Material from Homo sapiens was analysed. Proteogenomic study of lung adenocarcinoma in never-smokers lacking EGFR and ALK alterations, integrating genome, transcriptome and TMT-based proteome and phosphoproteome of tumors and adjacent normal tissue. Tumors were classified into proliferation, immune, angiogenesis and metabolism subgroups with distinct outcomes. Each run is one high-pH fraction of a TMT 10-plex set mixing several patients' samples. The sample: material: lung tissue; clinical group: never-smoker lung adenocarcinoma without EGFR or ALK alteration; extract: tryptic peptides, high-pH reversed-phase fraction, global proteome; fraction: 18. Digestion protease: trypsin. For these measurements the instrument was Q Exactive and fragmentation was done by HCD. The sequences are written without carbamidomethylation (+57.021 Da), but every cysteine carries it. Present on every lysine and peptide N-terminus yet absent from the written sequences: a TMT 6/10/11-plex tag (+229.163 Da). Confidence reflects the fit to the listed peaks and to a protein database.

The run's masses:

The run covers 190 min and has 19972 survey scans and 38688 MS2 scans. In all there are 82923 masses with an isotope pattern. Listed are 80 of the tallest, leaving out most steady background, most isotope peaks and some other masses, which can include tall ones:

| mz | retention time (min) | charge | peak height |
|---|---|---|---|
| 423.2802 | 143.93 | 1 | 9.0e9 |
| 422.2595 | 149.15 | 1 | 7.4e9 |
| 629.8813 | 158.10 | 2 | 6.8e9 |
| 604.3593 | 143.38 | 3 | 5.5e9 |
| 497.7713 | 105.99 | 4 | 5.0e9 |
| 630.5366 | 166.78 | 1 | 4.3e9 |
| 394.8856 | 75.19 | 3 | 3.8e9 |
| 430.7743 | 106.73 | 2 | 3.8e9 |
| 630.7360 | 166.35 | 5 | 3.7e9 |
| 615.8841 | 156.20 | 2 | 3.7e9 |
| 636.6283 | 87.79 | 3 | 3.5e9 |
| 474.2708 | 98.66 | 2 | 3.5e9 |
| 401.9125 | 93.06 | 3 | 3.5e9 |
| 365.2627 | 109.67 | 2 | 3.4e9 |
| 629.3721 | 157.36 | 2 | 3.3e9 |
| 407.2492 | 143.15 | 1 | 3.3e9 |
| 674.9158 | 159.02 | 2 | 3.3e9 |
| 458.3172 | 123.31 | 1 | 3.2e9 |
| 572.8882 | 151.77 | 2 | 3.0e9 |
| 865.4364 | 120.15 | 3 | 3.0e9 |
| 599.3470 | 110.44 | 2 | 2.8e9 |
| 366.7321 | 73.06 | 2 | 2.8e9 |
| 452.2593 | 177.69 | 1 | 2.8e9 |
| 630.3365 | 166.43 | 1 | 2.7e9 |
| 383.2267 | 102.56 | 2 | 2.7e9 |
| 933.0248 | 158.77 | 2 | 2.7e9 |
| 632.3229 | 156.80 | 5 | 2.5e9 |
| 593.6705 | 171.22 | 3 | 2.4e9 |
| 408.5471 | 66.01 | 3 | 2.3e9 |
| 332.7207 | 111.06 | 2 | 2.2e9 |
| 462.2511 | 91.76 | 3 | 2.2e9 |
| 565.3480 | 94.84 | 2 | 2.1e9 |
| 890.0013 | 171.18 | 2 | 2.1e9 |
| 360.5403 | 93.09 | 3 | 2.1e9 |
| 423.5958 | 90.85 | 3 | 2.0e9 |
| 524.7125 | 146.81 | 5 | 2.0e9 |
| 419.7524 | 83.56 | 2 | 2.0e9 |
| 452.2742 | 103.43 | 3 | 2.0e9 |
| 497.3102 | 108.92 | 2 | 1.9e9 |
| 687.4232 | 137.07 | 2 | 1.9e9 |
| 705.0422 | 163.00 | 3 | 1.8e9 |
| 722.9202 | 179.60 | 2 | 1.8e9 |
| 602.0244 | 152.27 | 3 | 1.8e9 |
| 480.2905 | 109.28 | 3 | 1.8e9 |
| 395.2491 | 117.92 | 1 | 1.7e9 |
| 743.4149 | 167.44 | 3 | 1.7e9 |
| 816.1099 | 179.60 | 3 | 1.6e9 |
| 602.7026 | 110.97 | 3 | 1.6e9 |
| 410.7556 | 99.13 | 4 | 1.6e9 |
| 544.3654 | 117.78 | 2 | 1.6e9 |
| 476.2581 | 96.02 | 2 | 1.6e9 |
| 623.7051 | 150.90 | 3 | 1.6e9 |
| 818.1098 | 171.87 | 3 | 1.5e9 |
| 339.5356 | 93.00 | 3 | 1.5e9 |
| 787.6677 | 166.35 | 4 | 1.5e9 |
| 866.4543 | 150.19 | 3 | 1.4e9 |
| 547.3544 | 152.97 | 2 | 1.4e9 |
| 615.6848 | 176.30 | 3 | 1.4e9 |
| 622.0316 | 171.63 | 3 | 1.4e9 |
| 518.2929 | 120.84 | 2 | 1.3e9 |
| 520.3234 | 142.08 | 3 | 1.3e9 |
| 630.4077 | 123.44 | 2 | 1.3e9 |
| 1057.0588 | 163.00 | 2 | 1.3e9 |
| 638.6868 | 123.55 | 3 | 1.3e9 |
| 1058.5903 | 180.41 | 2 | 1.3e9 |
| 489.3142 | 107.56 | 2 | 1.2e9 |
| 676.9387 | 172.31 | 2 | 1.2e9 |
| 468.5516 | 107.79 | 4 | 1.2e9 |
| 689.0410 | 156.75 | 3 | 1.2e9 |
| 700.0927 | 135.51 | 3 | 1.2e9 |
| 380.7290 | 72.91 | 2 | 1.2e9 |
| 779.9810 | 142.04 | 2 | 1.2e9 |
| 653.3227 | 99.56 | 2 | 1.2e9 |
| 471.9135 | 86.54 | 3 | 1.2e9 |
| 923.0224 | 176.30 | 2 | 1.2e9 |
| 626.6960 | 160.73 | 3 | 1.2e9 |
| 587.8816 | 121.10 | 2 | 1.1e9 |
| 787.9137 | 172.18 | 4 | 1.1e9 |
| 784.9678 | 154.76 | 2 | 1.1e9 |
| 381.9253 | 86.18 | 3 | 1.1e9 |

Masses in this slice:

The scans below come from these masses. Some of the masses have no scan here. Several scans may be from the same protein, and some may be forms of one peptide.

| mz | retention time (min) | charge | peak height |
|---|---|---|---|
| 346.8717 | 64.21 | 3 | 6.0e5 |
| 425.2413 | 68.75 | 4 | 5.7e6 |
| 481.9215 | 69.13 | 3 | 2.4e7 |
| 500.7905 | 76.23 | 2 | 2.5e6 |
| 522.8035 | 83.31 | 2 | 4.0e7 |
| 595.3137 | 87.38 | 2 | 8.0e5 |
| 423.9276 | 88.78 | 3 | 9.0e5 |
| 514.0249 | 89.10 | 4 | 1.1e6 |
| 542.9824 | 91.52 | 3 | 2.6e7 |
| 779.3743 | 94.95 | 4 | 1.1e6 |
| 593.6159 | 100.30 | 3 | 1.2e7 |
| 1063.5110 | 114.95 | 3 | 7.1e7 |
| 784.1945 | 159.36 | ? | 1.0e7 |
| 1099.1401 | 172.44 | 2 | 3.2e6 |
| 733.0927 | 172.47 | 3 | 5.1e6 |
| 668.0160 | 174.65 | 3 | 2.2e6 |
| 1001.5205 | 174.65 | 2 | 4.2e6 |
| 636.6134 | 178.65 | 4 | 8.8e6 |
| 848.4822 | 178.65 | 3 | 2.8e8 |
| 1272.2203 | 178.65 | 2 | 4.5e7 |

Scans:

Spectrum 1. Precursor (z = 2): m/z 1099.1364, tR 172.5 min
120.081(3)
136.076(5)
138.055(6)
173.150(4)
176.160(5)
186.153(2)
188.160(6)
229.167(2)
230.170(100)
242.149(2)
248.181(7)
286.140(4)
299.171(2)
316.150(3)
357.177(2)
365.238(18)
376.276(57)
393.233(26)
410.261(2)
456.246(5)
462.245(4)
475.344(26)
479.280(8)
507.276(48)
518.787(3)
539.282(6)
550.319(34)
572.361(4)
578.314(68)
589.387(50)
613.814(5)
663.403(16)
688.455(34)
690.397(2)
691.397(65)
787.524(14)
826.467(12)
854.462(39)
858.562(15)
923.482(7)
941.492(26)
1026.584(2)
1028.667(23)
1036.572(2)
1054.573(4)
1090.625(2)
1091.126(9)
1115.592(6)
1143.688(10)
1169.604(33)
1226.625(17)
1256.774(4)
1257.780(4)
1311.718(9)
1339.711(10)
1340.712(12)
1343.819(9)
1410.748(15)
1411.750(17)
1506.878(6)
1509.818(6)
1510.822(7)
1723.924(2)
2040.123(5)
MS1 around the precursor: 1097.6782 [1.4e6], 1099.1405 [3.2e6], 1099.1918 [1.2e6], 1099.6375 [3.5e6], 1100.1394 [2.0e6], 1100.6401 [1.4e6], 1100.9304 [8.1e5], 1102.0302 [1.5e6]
Proposed peptide: YNALYSLDGLAVVNVK 99%
Protein: Exocyst complex component 8 (EXOC8, Q8IYI6)
Annotation: 376.276 y1, 475.344 y2, 589.387 y3, 688.455 y4, 787.524 y5, 858.562 y6, 1028.667 y8, 1143.688 y9, 1256.774 y10, 1343.819 y11, 1506.878 y12, 393.233 b1, 507.276 b2, 578.314 b3, 691.397 b4, 854.462 b5, 941.492 b6, 1054.573 b7, 1169.604 b8, 1226.625 b9, 1339.711 b10, 1410.748 b11, 1509.818 b12, 663.403 y11-H2O^2+, 923.482 b6-H2O, 1036.572 b7-H2O, 365.238 a1, 479.280 a2, 550.319 a3, 826.467 a5, 1026.584 a7, 1311.718 a10, 1090.625 prec-NH3^2+, 242.149 int GLA, 286.140 int LDG, 299.171 int NAL, 316.150 int SLD, 357.177 int DGLA, 136.076 imm(Y), 230.170 tag ion, 1257.780 y10 isotope, 1340.712 b10 isotope, 1411.750 b11 isotope, 1510.822 b12 isotope

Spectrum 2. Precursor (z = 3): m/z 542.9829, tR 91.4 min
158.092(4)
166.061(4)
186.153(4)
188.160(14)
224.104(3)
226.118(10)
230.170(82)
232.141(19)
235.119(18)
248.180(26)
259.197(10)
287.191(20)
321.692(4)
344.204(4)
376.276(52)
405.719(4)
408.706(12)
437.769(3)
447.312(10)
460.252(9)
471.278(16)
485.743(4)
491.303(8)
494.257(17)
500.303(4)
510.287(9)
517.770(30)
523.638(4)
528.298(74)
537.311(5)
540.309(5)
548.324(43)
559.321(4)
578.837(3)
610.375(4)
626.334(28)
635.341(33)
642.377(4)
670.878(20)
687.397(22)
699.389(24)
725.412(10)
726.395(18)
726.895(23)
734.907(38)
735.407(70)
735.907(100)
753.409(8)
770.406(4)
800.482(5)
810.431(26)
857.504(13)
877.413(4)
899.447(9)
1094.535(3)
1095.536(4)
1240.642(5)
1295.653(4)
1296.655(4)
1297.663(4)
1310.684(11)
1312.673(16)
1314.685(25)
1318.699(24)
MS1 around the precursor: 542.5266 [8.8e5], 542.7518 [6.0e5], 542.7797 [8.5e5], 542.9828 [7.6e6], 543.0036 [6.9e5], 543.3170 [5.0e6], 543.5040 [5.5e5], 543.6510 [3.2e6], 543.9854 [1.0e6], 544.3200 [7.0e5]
Proposed peptide: GPSGPQGIRGDK 99%
Protein: Collagen alpha-2(I) chain (COL1A2, P08123)
Annotation: 376.276 y1, 491.303 y2, 548.324 y3, 437.769 y6^2+, 578.837 y9^2+, 670.878 y11^2+, 287.191 b1, 471.278 b3, 528.298 b4, 753.409 b6, 810.431 b7, 540.309 b9^2+, 626.334 b11^2+, 687.397 y4-NH3, 344.204 y4-NH3^2+, 800.482 y5-NH3, 857.504 y6-NH3, 510.287 b4-H2O, 259.197 a1, 500.303 a4, 725.412 a6, 537.311 prec-NH3^3+, 226.118 int PQ, 230.170 tag ion

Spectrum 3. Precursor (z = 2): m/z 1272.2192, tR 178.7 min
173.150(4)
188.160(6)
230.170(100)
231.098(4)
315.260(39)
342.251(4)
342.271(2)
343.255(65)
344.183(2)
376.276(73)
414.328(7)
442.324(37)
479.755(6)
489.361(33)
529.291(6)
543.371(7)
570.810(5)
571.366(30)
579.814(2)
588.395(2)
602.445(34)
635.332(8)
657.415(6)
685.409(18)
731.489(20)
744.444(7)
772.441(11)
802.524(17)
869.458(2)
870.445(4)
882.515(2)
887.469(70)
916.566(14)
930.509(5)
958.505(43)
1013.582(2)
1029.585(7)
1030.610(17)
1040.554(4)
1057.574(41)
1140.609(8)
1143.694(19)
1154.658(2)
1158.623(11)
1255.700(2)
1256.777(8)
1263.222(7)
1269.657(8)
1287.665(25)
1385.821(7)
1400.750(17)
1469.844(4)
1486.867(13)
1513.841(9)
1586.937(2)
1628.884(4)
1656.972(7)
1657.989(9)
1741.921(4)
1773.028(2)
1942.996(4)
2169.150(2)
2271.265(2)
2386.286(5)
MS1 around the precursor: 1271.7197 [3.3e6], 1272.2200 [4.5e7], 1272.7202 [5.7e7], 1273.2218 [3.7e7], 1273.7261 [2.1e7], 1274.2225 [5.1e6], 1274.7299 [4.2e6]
Proposed peptide: IVENSDAVTEILNNAELLK 99%
Protein: 26S proteasome non-ATPase regulatory subunit 5 (PSMD5, Q16401)
Annotation: 376.276 y1, 489.361 y2, 602.445 y3, 731.489 y4, 802.524 y5, 916.566 y6, 1030.610 y7, 1143.694 y8, 1256.777 y9, 1385.821 y10, 1486.867 y11, 1656.972 y13, 343.255 b1, 442.324 b2, 571.366 b3, 685.409 b4, 772.441 b5, 887.469 b6, 958.505 b7, 1057.574 b8, 1158.623 b9, 1287.665 b10, 1400.750 b11, 1513.841 b12, 1741.921 b14, 1013.582 y7-NH3, 1469.844 y11-NH3, 869.458 b6-H2O, 870.445 b6-NH3, 1040.554 b8-NH3, 1140.609 b9-H2O, 1269.657 b10-H2O, 315.260 a1, 414.328 a2, 543.371 a3, 657.415 a4, 744.444 a5, 930.509 a7, 1029.585 a8, 1263.222 prec-H2O^2+, 231.098 int TE, 344.183 int TEI, 230.170 tag ion, 1657.989 y13 isotope

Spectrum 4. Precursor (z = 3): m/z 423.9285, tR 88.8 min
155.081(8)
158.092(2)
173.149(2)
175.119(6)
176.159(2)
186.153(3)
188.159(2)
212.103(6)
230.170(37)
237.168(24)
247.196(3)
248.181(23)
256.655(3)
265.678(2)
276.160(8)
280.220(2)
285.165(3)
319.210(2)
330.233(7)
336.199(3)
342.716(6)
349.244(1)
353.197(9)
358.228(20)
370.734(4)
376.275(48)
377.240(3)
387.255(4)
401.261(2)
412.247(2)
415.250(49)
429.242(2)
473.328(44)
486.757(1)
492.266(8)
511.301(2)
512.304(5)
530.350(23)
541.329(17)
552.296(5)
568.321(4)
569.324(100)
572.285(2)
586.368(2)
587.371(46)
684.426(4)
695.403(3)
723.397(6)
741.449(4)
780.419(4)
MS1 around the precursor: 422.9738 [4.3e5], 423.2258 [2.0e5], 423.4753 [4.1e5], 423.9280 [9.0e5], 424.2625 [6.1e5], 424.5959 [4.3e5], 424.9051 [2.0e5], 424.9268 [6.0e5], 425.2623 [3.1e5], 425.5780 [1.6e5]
Proposed peptide: GQPGAPGVK at M+1 85% / another sequence or form 15%
Protein: Collagen alpha-2(I) chain (COL1A2, P08123)
Annotation: 376.275 y1, 415.250 b2, 512.304 b3, 569.324 b4, 370.734 y6-NH3^2+, 552.296 b4-NH3, 387.255 a2, 541.329 a4, 230.170 tag ion

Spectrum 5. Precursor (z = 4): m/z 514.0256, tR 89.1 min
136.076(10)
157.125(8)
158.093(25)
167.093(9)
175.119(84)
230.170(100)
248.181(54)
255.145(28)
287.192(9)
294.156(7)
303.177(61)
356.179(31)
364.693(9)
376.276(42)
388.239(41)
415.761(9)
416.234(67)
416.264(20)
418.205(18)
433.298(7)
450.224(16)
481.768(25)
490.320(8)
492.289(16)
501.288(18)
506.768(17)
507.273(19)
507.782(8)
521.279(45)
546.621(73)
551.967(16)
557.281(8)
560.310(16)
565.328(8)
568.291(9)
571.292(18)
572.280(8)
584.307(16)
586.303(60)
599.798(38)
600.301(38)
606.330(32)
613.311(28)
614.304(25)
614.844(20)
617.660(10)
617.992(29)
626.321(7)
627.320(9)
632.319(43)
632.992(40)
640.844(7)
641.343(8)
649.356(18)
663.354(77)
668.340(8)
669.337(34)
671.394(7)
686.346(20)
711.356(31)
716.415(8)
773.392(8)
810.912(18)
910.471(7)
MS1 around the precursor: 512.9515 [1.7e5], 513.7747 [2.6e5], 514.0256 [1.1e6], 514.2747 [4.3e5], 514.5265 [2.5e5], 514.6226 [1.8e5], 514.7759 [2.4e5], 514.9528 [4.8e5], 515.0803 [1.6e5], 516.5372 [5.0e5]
Proposed peptide: GEP[Oxidation]GLRGEIGNPGRDGAR 75% / another sequence or form 25%
Protein: Collagen alpha-2(I) chain (COL1A2, P08123), if the peptide is right
Annotation: 175.119 y1, 303.177 y3, 418.205 y4, 364.693 y7^2+, 450.224 y9^2+, 506.768 y10^2+, 571.292 y11^2+, 599.798 y12^2+, 546.621 y16^3+, 287.192 b1, 416.234 b2, 586.303 b4, 521.279 b8^2+, 606.330 b10^2+, 663.354 b11^2+, 584.307 b15^3+, 158.093 y1-NH3, 557.281 y5-NH3, 613.311 y6-H2O, 614.304 y6-NH3, 711.356 y7-NH3, 356.179 y7-NH3^2+, 669.337 y13-NH3^2+, 810.912 y16-NH3^2+, 568.291 b4-H2O, 388.239 a2, 501.288 a3, 626.321 int P[Oxidation]GLRGE, 230.170 tag ion, 507.273 y10^2+ isotope, 600.301 y12^2+ isotope

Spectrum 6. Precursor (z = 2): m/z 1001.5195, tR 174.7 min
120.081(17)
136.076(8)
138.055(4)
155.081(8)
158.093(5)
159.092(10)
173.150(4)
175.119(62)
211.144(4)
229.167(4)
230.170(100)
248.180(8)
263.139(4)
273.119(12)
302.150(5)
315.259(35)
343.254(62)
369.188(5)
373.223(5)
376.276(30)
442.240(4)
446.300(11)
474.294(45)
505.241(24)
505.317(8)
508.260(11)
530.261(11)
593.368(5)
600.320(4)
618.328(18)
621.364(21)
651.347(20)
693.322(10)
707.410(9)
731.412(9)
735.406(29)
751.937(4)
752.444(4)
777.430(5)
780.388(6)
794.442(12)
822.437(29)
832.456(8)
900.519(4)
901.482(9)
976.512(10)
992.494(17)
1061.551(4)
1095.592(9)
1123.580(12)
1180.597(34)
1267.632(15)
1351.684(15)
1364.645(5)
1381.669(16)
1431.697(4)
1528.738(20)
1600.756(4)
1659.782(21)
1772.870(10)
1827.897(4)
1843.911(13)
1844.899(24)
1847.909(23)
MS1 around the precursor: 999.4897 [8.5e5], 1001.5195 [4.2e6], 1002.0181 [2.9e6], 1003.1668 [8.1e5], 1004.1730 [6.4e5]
Proposed peptide: LMFNSPGFVEYVVDR 99%
Protein: 26S proteasome non-ATPase regulatory subunit 5 (PSMD5, Q16401)
Annotation: 175.119 y1, 651.347 y5, 780.388 y6, 1180.597 y10, 1267.632 y11, 1381.669 y12, 1528.738 y13, 1659.782 y14, 343.254 b1, 474.294 b2, 621.364 b3, 735.406 b4, 822.437 b5, 976.512 b7, 1123.580 b8, 1351.684 b10, 158.093 y1-NH3, 273.119 y2-NH3, 1364.645 y12-NH3, 901.482 b6-H2O, 315.259 a1, 446.300 a2, 593.368 a3, 707.410 a4, 794.442 a5, 1095.592 a8, 155.081 int PG, 263.139 int YV, 302.150 int PGF, 530.261 int PGFVE, 693.322 int PGFVEY, 120.081 imm(F), 136.076 imm(Y), 230.170 tag ion

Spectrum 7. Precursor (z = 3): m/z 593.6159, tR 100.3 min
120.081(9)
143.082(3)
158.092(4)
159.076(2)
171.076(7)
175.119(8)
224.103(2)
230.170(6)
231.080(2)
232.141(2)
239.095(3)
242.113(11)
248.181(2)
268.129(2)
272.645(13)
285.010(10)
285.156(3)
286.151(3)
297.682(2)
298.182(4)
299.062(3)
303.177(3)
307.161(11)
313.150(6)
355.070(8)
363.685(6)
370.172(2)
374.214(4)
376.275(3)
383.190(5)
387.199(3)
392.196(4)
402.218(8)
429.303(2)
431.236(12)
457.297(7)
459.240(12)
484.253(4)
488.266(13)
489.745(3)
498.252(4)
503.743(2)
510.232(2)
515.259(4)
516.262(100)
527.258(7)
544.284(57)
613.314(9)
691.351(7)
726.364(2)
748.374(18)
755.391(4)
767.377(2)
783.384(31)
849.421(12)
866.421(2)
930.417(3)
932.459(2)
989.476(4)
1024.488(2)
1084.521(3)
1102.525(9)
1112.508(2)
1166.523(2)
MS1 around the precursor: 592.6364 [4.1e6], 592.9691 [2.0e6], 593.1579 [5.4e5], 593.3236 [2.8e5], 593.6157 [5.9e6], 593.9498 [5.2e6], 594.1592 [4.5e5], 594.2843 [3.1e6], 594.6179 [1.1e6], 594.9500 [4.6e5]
Proposed peptide: GDGGPP[Oxidation]GM[Oxidation]TGFP[Oxidation]GAAGR 90%
Protein: Collagen alpha-2(I) chain (COL1A2, P08123)
Annotation: 175.119 y1, 232.141 y2, 303.177 y3, 374.214 y4, 431.236 y5, 544.284 y6, 272.645 y6^2+, 691.351 y7, 748.374 y8, 849.421 y9, 1166.523 y12, 402.218 b2, 459.240 b3, 516.262 b4, 613.314 b5, 726.364 b6, 783.384 b7, 930.417 b8, 158.092 y1-NH3, 286.151 y3-NH3, 527.258 y6-NH3, 932.459 y10-CH4SO, 989.476 y11-CH4SO, 1102.525 y12-CH4SO, 498.252 b4-H2O, 866.421 b8-CH4SO, 1024.488 b10-CH4SO, 488.266 a4, 755.391 a7, 143.082 int AA, 159.076 int TG, 171.076 int P[Oxidation]G, 242.113 int P[Oxidation]GA, 268.129 int GPP[Oxidation], 313.150 int P[Oxidation]GAA, 370.172 int P[Oxidation]GAAG, 120.081 imm(F), 230.170 tag ion

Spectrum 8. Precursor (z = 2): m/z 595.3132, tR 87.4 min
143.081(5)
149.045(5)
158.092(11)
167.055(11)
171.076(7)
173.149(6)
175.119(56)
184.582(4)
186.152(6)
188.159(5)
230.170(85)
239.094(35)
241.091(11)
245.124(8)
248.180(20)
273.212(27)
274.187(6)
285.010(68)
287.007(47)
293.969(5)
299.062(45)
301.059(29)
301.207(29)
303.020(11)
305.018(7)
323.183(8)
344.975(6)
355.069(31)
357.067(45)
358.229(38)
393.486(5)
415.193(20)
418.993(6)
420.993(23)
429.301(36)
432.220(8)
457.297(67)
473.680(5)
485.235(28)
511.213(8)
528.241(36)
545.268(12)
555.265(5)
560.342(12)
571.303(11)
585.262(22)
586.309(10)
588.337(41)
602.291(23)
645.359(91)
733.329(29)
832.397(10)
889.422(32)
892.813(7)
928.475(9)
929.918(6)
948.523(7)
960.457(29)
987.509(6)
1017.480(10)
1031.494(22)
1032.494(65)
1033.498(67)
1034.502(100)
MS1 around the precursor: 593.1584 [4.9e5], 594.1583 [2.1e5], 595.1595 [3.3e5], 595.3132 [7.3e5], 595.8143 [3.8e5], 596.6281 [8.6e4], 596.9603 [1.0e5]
Proposed peptide: AGVMGP[Oxidation]P[Oxidation]GSR 75% / another sequence or form 25%
Protein: Collagen alpha-2(I) chain (COL1A2, P08123), if the peptide is right
Annotation: 175.119 y1, 432.220 y4, 545.268 y5, 602.291 y6, 733.329 y7, 832.397 y8, 889.422 y9, 301.207 b1, 358.229 b2, 457.297 b3, 588.337 b4, 645.359 b5, 928.475 b8, 158.092 y1-NH3, 245.124 y2-NH3, 415.193 y4-NH3, 528.241 y5-NH3, 585.262 y6-NH3, 273.212 a1, 429.301 a3, 560.342 a4, 586.309 prec-H2O^2+, 230.170 tag ion

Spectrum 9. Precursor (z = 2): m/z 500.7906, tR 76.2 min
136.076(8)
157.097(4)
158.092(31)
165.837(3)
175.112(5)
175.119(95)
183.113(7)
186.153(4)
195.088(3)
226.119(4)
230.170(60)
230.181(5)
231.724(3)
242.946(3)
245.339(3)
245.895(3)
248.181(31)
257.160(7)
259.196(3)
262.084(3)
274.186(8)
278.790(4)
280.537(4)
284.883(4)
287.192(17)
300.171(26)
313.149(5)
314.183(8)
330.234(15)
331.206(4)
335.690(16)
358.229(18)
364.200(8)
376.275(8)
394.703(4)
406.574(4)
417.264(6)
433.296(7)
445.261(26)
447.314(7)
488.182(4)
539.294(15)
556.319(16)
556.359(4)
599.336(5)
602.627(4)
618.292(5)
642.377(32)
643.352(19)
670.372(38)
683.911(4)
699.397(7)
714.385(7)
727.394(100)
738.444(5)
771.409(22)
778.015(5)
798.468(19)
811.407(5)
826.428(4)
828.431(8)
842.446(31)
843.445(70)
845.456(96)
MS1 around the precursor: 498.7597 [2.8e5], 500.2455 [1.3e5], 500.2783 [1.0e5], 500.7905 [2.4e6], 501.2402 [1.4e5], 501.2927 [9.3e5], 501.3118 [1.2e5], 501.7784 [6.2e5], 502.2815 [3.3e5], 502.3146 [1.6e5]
Proposed peptide: GASGPAGVR 98%
Protein: Collagen alpha-2(I) chain (COL1A2, P08123)
Annotation: 175.119 y1, 274.186 y2, 331.206 y3, 556.319 y6, 643.352 y7, 714.385 y8, 287.192 b1, 358.229 b2, 445.261 b3, 599.336 b5, 670.372 b6, 727.394 b7, 158.092 y1-NH3, 257.160 y2-NH3, 314.183 y3-NH3, 539.294 y6-NH3, 259.196 a1, 330.234 a2, 417.264 a3, 642.377 a6, 699.397 a7, 157.097 int GV, 226.119 int GPA, 313.149 int ASGP, 230.170 tag ion

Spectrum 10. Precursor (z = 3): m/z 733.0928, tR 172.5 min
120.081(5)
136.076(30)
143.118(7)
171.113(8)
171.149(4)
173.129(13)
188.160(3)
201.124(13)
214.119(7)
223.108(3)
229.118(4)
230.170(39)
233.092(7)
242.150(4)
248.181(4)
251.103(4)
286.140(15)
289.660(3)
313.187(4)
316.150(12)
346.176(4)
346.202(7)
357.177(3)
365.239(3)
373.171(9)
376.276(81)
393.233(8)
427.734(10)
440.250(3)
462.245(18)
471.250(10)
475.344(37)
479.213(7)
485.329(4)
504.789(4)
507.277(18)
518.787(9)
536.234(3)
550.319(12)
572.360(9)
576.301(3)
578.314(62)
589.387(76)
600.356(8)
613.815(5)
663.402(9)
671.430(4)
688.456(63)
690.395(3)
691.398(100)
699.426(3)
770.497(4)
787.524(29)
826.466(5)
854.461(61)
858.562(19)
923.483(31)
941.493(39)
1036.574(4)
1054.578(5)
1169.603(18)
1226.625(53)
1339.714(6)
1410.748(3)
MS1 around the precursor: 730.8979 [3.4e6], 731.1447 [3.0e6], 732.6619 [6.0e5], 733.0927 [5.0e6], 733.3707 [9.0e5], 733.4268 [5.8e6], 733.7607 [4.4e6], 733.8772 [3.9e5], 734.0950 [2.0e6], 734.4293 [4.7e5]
The same neutral mass as scan 1, at another charge and at about the same time. Shared peaks include that scan's b10, b11, y1, y2, y3, y4, y5 and y6.
Proposed peptide: YNALYSLDGLAVVNVK 99%
Protein: Exocyst complex component 8 (EXOC8, Q8IYI6)
Annotation: 376.276 y1, 475.344 y2, 589.387 y3, 688.456 y4, 787.524 y5, 858.562 y6, 393.233 b1, 507.277 b2, 578.314 b3, 691.398 b4, 854.461 b5, 941.493 b6, 1054.578 b7, 1169.603 b8, 1226.625 b9, 1339.714 b10, 1410.748 b11, 671.430 y4-NH3, 770.497 y5-NH3, 663.402 y11-H2O^2+, 923.483 b6-H2O, 1036.574 b7-H2O, 365.239 a1, 550.319 a3, 826.466 a5, 143.118 int GL-CO, 171.113 int GL, 173.129 int SL-CO, 201.124 int SL, 214.119 int VN, 223.108 int YS-CO, 229.118 int LD, 233.092 int YS-H2O, 242.150 int GLA, 251.103 int YS, 286.140 int LDG, 313.187 int VVN, 316.150 int SLD, 357.177 int DGLA, 373.171 int SLDG, 479.213 int YSLD, 136.076 imm(Y), 230.170 tag ion

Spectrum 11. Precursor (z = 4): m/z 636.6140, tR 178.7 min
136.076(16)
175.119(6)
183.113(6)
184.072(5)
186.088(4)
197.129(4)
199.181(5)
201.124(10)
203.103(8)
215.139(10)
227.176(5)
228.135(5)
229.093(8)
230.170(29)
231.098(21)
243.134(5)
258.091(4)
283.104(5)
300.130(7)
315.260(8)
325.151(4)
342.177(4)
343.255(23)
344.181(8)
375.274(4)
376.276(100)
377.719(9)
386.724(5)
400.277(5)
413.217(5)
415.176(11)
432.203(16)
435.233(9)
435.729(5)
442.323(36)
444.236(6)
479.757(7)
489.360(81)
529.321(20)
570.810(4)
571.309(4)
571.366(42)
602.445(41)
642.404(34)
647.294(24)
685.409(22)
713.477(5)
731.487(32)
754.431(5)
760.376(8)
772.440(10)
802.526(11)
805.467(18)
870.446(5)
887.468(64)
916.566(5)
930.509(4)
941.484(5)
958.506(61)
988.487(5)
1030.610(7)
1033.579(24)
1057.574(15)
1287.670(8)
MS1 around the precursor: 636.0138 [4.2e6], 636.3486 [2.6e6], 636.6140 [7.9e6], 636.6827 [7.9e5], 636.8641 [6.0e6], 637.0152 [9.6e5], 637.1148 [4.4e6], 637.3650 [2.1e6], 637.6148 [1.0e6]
The same neutral mass as scan 3, at another charge and at about the same time. Recurring here: scan 3's b10, y1, y2, y3, y4, y5, y6 and y7.
Proposed peptide: IVENSDAVTEILNNAELLK 99%
Protein: 26S proteasome non-ATPase regulatory subunit 5 (PSMD5, Q16401)
Annotation: 376.276 y1, 489.360 y2, 602.445 y3, 731.487 y4, 802.526 y5, 916.566 y6, 1030.610 y7, 343.255 b1, 442.323 b2, 571.366 b3, 685.409 b4, 772.440 b5, 887.468 b6, 958.506 b7, 1057.574 b8, 1287.670 b10, 713.477 y4-H2O, 754.431 b5-H2O, 870.446 b6-NH3, 941.484 b7-NH3, 315.260 a1, 930.509 a7, 183.113 int VT-H2O, 186.088 int NA, 199.181 int IL-CO, 201.124 int VT, 203.103 int TE-CO, 215.139 int EI-CO, 227.176 int IL, 228.135 int LN, 229.093 int NN, 231.098 int TE, 243.134 int EI, 300.130 int NNA, 342.177 int LNN, 344.181 int TEI, 413.217 int LNNA, 230.170 tag ion
Probably mixed in: GLELYLDLLSQPCR (3+, m/z 636.02): 175.119 y1, 400.277 b2, 432.203 y3, 529.321 b3, 642.404 b4, 647.294 y5, 760.376 y6, 805.467 b5, 988.487 y8, 1033.579 b7

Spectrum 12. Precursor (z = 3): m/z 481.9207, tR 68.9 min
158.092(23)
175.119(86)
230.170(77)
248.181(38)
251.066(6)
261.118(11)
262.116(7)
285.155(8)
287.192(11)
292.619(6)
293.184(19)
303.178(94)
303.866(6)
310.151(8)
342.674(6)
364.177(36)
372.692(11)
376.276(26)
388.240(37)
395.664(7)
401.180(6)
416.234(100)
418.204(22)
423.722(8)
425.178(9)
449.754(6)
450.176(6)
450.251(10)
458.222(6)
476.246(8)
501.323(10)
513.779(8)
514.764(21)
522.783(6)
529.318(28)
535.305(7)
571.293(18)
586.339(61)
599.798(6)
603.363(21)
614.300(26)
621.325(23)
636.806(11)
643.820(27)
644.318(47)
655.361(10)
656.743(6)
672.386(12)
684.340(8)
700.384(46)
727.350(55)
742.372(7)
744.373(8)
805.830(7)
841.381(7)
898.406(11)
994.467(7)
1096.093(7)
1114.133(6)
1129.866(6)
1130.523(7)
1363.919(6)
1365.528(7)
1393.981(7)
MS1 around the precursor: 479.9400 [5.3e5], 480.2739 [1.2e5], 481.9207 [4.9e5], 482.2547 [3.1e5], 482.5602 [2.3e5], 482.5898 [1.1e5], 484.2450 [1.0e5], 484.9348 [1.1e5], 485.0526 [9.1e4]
Proposed peptide: GEIGNP[Oxidation]GRDGAR 75% / another sequence or form 25%
Protein: Collagen alpha-2(I) chain (COL1A2, P08123), if the peptide is right
Annotation: 175.119 y1, 303.178 y3, 418.204 y4, 744.373 y7, 372.692 y7^2+, 458.222 y9^2+, 514.764 y10^2+, 287.192 b1, 416.234 b2, 529.318 b3, 586.339 b4, 700.384 b5, 513.779 b8^2+, 571.293 b9^2+, 599.798 b10^2+, 158.092 y1-NH3, 401.180 y4-NH3, 614.300 y6-NH3, 727.350 y7-NH3, 364.177 y7-NH3^2+, 898.406 y9-NH3, 388.240 a2, 501.323 a3, 672.386 a5, 476.246 prec-NH3^3+, 285.155 int IGN, 230.170 tag ion

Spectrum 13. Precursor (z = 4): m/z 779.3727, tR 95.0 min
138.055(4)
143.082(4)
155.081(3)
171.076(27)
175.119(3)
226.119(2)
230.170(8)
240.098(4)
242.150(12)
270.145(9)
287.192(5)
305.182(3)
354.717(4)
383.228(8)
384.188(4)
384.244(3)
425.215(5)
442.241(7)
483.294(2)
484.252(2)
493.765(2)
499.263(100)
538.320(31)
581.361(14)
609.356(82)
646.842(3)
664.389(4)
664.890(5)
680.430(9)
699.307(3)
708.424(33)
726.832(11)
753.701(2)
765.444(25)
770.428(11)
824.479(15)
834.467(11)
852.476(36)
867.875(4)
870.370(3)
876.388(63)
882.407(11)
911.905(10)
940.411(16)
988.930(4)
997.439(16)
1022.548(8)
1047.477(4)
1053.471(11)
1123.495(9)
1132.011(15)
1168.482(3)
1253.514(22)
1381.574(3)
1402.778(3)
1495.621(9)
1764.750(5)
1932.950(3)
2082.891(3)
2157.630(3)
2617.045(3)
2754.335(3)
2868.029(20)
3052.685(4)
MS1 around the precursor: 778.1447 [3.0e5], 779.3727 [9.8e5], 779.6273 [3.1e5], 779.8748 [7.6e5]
Proposed peptide: GPPGAVGSP[Oxidation]GVNGAP[Oxidation]GEAGRDGNPGNDGPP[Oxidation]GR 70% / another sequence or form 30%
Protein: Collagen alpha-2(I) chain (COL1A2, P08123), if the peptide is right
Annotation: 175.119 y1, 442.241 y4, 499.263 y5, 882.407 y9, 1053.471 y11, 726.832 y15^2+, 876.388 y18^2+, 911.905 y19^2+, 940.411 y20^2+, 997.439 y21^2+, 1132.011 y24^2+, 287.192 b1, 384.244 b2, 538.320 b4, 609.356 b5, 708.424 b6, 765.444 b7, 852.476 b8, 1022.548 b10, 425.215 y4-NH3, 867.875 y18-NH3^2+, 988.930 y21-NH3^2+, 1123.495 y24-NH3^2+, 834.467 b8-H2O, 581.361 a5, 680.430 a6, 824.479 a8, 143.082 int P[Oxidation]G-CO, 155.081 int PG, 171.076 int P[Oxidation]G, 226.119 int PGA, 270.145 int P[Oxidation]GV, 384.188 int P[Oxidation]GVN, 230.170 tag ion

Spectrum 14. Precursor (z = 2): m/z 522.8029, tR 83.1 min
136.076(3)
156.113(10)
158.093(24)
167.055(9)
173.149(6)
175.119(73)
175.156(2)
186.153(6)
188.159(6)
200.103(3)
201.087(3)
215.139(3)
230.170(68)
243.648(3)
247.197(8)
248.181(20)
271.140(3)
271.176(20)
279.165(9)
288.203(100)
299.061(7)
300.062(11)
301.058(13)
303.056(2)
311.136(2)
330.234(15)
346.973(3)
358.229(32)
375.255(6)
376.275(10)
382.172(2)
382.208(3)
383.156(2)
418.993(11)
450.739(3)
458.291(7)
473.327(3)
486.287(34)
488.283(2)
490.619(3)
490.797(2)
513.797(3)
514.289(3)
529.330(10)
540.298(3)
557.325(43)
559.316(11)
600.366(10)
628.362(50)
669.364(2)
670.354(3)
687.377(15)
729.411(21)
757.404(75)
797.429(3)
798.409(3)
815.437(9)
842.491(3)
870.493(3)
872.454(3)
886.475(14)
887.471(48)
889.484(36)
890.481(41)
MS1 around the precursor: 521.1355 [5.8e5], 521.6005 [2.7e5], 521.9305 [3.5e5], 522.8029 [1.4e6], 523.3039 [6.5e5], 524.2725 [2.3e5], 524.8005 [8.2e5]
Proposed peptide: QQAAELR 99%
Protein: 26S proteasome non-ATPase regulatory subunit 5 (PSMD5, Q16401)
Annotation: 175.119 y1, 288.203 y2, 488.283 y4, 559.316 y5, 687.377 y6, 358.229 b1, 486.287 b2, 557.325 b3, 628.362 b4, 757.404 b5, 870.493 b6, 158.093 y1-NH3, 271.176 y2-NH3, 669.364 y6-H2O, 670.354 y6-NH3, 540.298 b3-NH3, 330.234 a1, 458.291 a2, 529.330 a3, 600.366 a4, 729.411 a5, 842.491 a6, 513.797 prec-H2O^2+, 514.289 prec-NH3^2+, 200.103 int QA, 201.087 int AE, 271.140 int QAA, 230.170 tag ion

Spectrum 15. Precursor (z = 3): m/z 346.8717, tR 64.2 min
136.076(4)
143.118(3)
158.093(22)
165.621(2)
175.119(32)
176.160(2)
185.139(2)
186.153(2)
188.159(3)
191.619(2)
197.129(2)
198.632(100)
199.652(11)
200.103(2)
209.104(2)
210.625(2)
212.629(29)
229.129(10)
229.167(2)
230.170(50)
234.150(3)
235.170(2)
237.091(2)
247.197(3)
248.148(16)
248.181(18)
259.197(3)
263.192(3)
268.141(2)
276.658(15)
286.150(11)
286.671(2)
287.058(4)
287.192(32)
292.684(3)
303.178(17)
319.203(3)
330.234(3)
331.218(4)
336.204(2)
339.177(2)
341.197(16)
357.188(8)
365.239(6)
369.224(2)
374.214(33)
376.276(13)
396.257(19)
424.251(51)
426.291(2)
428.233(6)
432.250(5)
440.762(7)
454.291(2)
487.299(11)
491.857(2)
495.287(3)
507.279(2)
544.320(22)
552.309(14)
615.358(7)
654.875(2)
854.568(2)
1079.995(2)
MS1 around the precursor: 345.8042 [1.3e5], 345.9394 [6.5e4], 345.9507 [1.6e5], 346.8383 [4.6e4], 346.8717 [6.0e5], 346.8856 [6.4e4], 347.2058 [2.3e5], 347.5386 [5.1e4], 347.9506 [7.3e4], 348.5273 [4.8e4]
Proposed peptide: GHAGLAGAR 99%
Protein: Collagen alpha-2(I) chain (COL1A2, P08123)
Annotation: 175.119 y1, 303.178 y3, 374.214 y4, 487.299 y5, 544.320 y6, 615.358 y7, 287.192 b1, 424.251 b2, 212.629 b2^2+, 495.287 b3, 248.148 b3^2+, 552.309 b4, 276.658 b4^2+, 158.093 y1-NH3, 229.129 y2-NH3, 286.150 y3-NH3, 357.188 y4-NH3, 259.197 a1, 396.257 a2, 341.197 prec-NH3^3+, 200.103 int AGA, 209.104 int HA, 230.170 tag ion

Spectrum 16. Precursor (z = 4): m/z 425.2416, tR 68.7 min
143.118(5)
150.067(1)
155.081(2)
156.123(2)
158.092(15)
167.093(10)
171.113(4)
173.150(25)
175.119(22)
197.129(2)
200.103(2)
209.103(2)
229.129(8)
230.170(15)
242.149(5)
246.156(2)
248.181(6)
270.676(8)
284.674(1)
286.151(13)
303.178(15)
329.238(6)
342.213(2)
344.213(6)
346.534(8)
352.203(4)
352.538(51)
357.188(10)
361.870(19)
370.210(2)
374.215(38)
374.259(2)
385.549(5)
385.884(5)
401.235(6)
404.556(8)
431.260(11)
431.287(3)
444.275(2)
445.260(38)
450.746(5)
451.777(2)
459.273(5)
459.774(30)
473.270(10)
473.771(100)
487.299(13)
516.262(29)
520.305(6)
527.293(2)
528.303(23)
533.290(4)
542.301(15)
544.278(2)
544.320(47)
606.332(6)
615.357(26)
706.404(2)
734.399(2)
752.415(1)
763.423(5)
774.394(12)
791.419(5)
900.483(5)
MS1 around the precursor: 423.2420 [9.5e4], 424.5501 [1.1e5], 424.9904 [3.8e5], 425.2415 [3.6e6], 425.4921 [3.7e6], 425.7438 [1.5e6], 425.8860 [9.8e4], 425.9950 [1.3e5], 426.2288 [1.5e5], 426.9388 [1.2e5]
Proposed peptide: no peptide assigned

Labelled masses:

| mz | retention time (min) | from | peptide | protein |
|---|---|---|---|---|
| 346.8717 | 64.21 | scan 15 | GHAGLAGAR | COL1A2 |
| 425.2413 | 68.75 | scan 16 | unknown | - |
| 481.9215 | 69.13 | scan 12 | GEIGNP[Oxidation]GRDGAR (uncertain) | COL1A2, if the peptide is right |
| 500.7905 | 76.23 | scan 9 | GASGPAGVR | COL1A2 |
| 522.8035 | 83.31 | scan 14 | QQAAELR | PSMD5 |
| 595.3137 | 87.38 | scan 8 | AGVMGP[Oxidation]P[Oxidation]GSR (uncertain) | COL1A2, if the peptide is right |
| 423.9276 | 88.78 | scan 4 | GQPGAPGVK at M+1 | COL1A2 |
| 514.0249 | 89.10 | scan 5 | GEP[Oxidation]GLRGEIGNPGRDGAR (uncertain) | COL1A2, if the peptide is right |
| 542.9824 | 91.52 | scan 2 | GPSGPQGIRGDK | COL1A2 |
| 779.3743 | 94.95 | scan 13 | GPPGAVGSP[Oxidation]GVNGAP[Oxidation]GEAGRDGNPGNDGPP[Oxidation]GR (uncertain) | COL1A2, if the peptide is right |
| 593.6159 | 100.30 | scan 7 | GDGGPP[Oxidation]GM[Oxidation]TGFP[Oxidation]GAAGR | COL1A2 |
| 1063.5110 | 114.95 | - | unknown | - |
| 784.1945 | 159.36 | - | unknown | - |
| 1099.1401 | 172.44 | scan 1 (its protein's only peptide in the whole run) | YNALYSLDGLAVVNVK | EXOC8 (rests on one peptide) |
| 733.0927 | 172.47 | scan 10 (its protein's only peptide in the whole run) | YNALYSLDGLAVVNVK | EXOC8 (rests on one peptide) |
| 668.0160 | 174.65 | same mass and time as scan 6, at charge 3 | LMFNSPGFVEYVVDR | PSMD5 |
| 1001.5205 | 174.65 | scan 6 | LMFNSPGFVEYVVDR | PSMD5 |
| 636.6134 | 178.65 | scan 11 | IVENSDAVTEILNNAELLK | PSMD5 |
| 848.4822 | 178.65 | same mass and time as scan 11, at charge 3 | IVENSDAVTEILNNAELLK | PSMD5 |
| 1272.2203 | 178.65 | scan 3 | IVENSDAVTEILNNAELLK | PSMD5 |

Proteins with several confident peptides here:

- Scans 2, 4, 7, 9 and 15: 5 peptides of Collagen alpha-2(I) chain (COL1A2, P08123). These scans cover residues 190-198, 424-432, 511-519, 778-794 and 997-1008 of its 1366 residues. Scans 5, 8, 12 and 13 may belong here too.
- Scans 3, 6, 11 and 14: 3 peptides of 26S proteasome non-ATPase regulatory subunit 5 (PSMD5, Q16401). These scans cover residues 39-45, 110-128 and 430-444 of its 504 residues.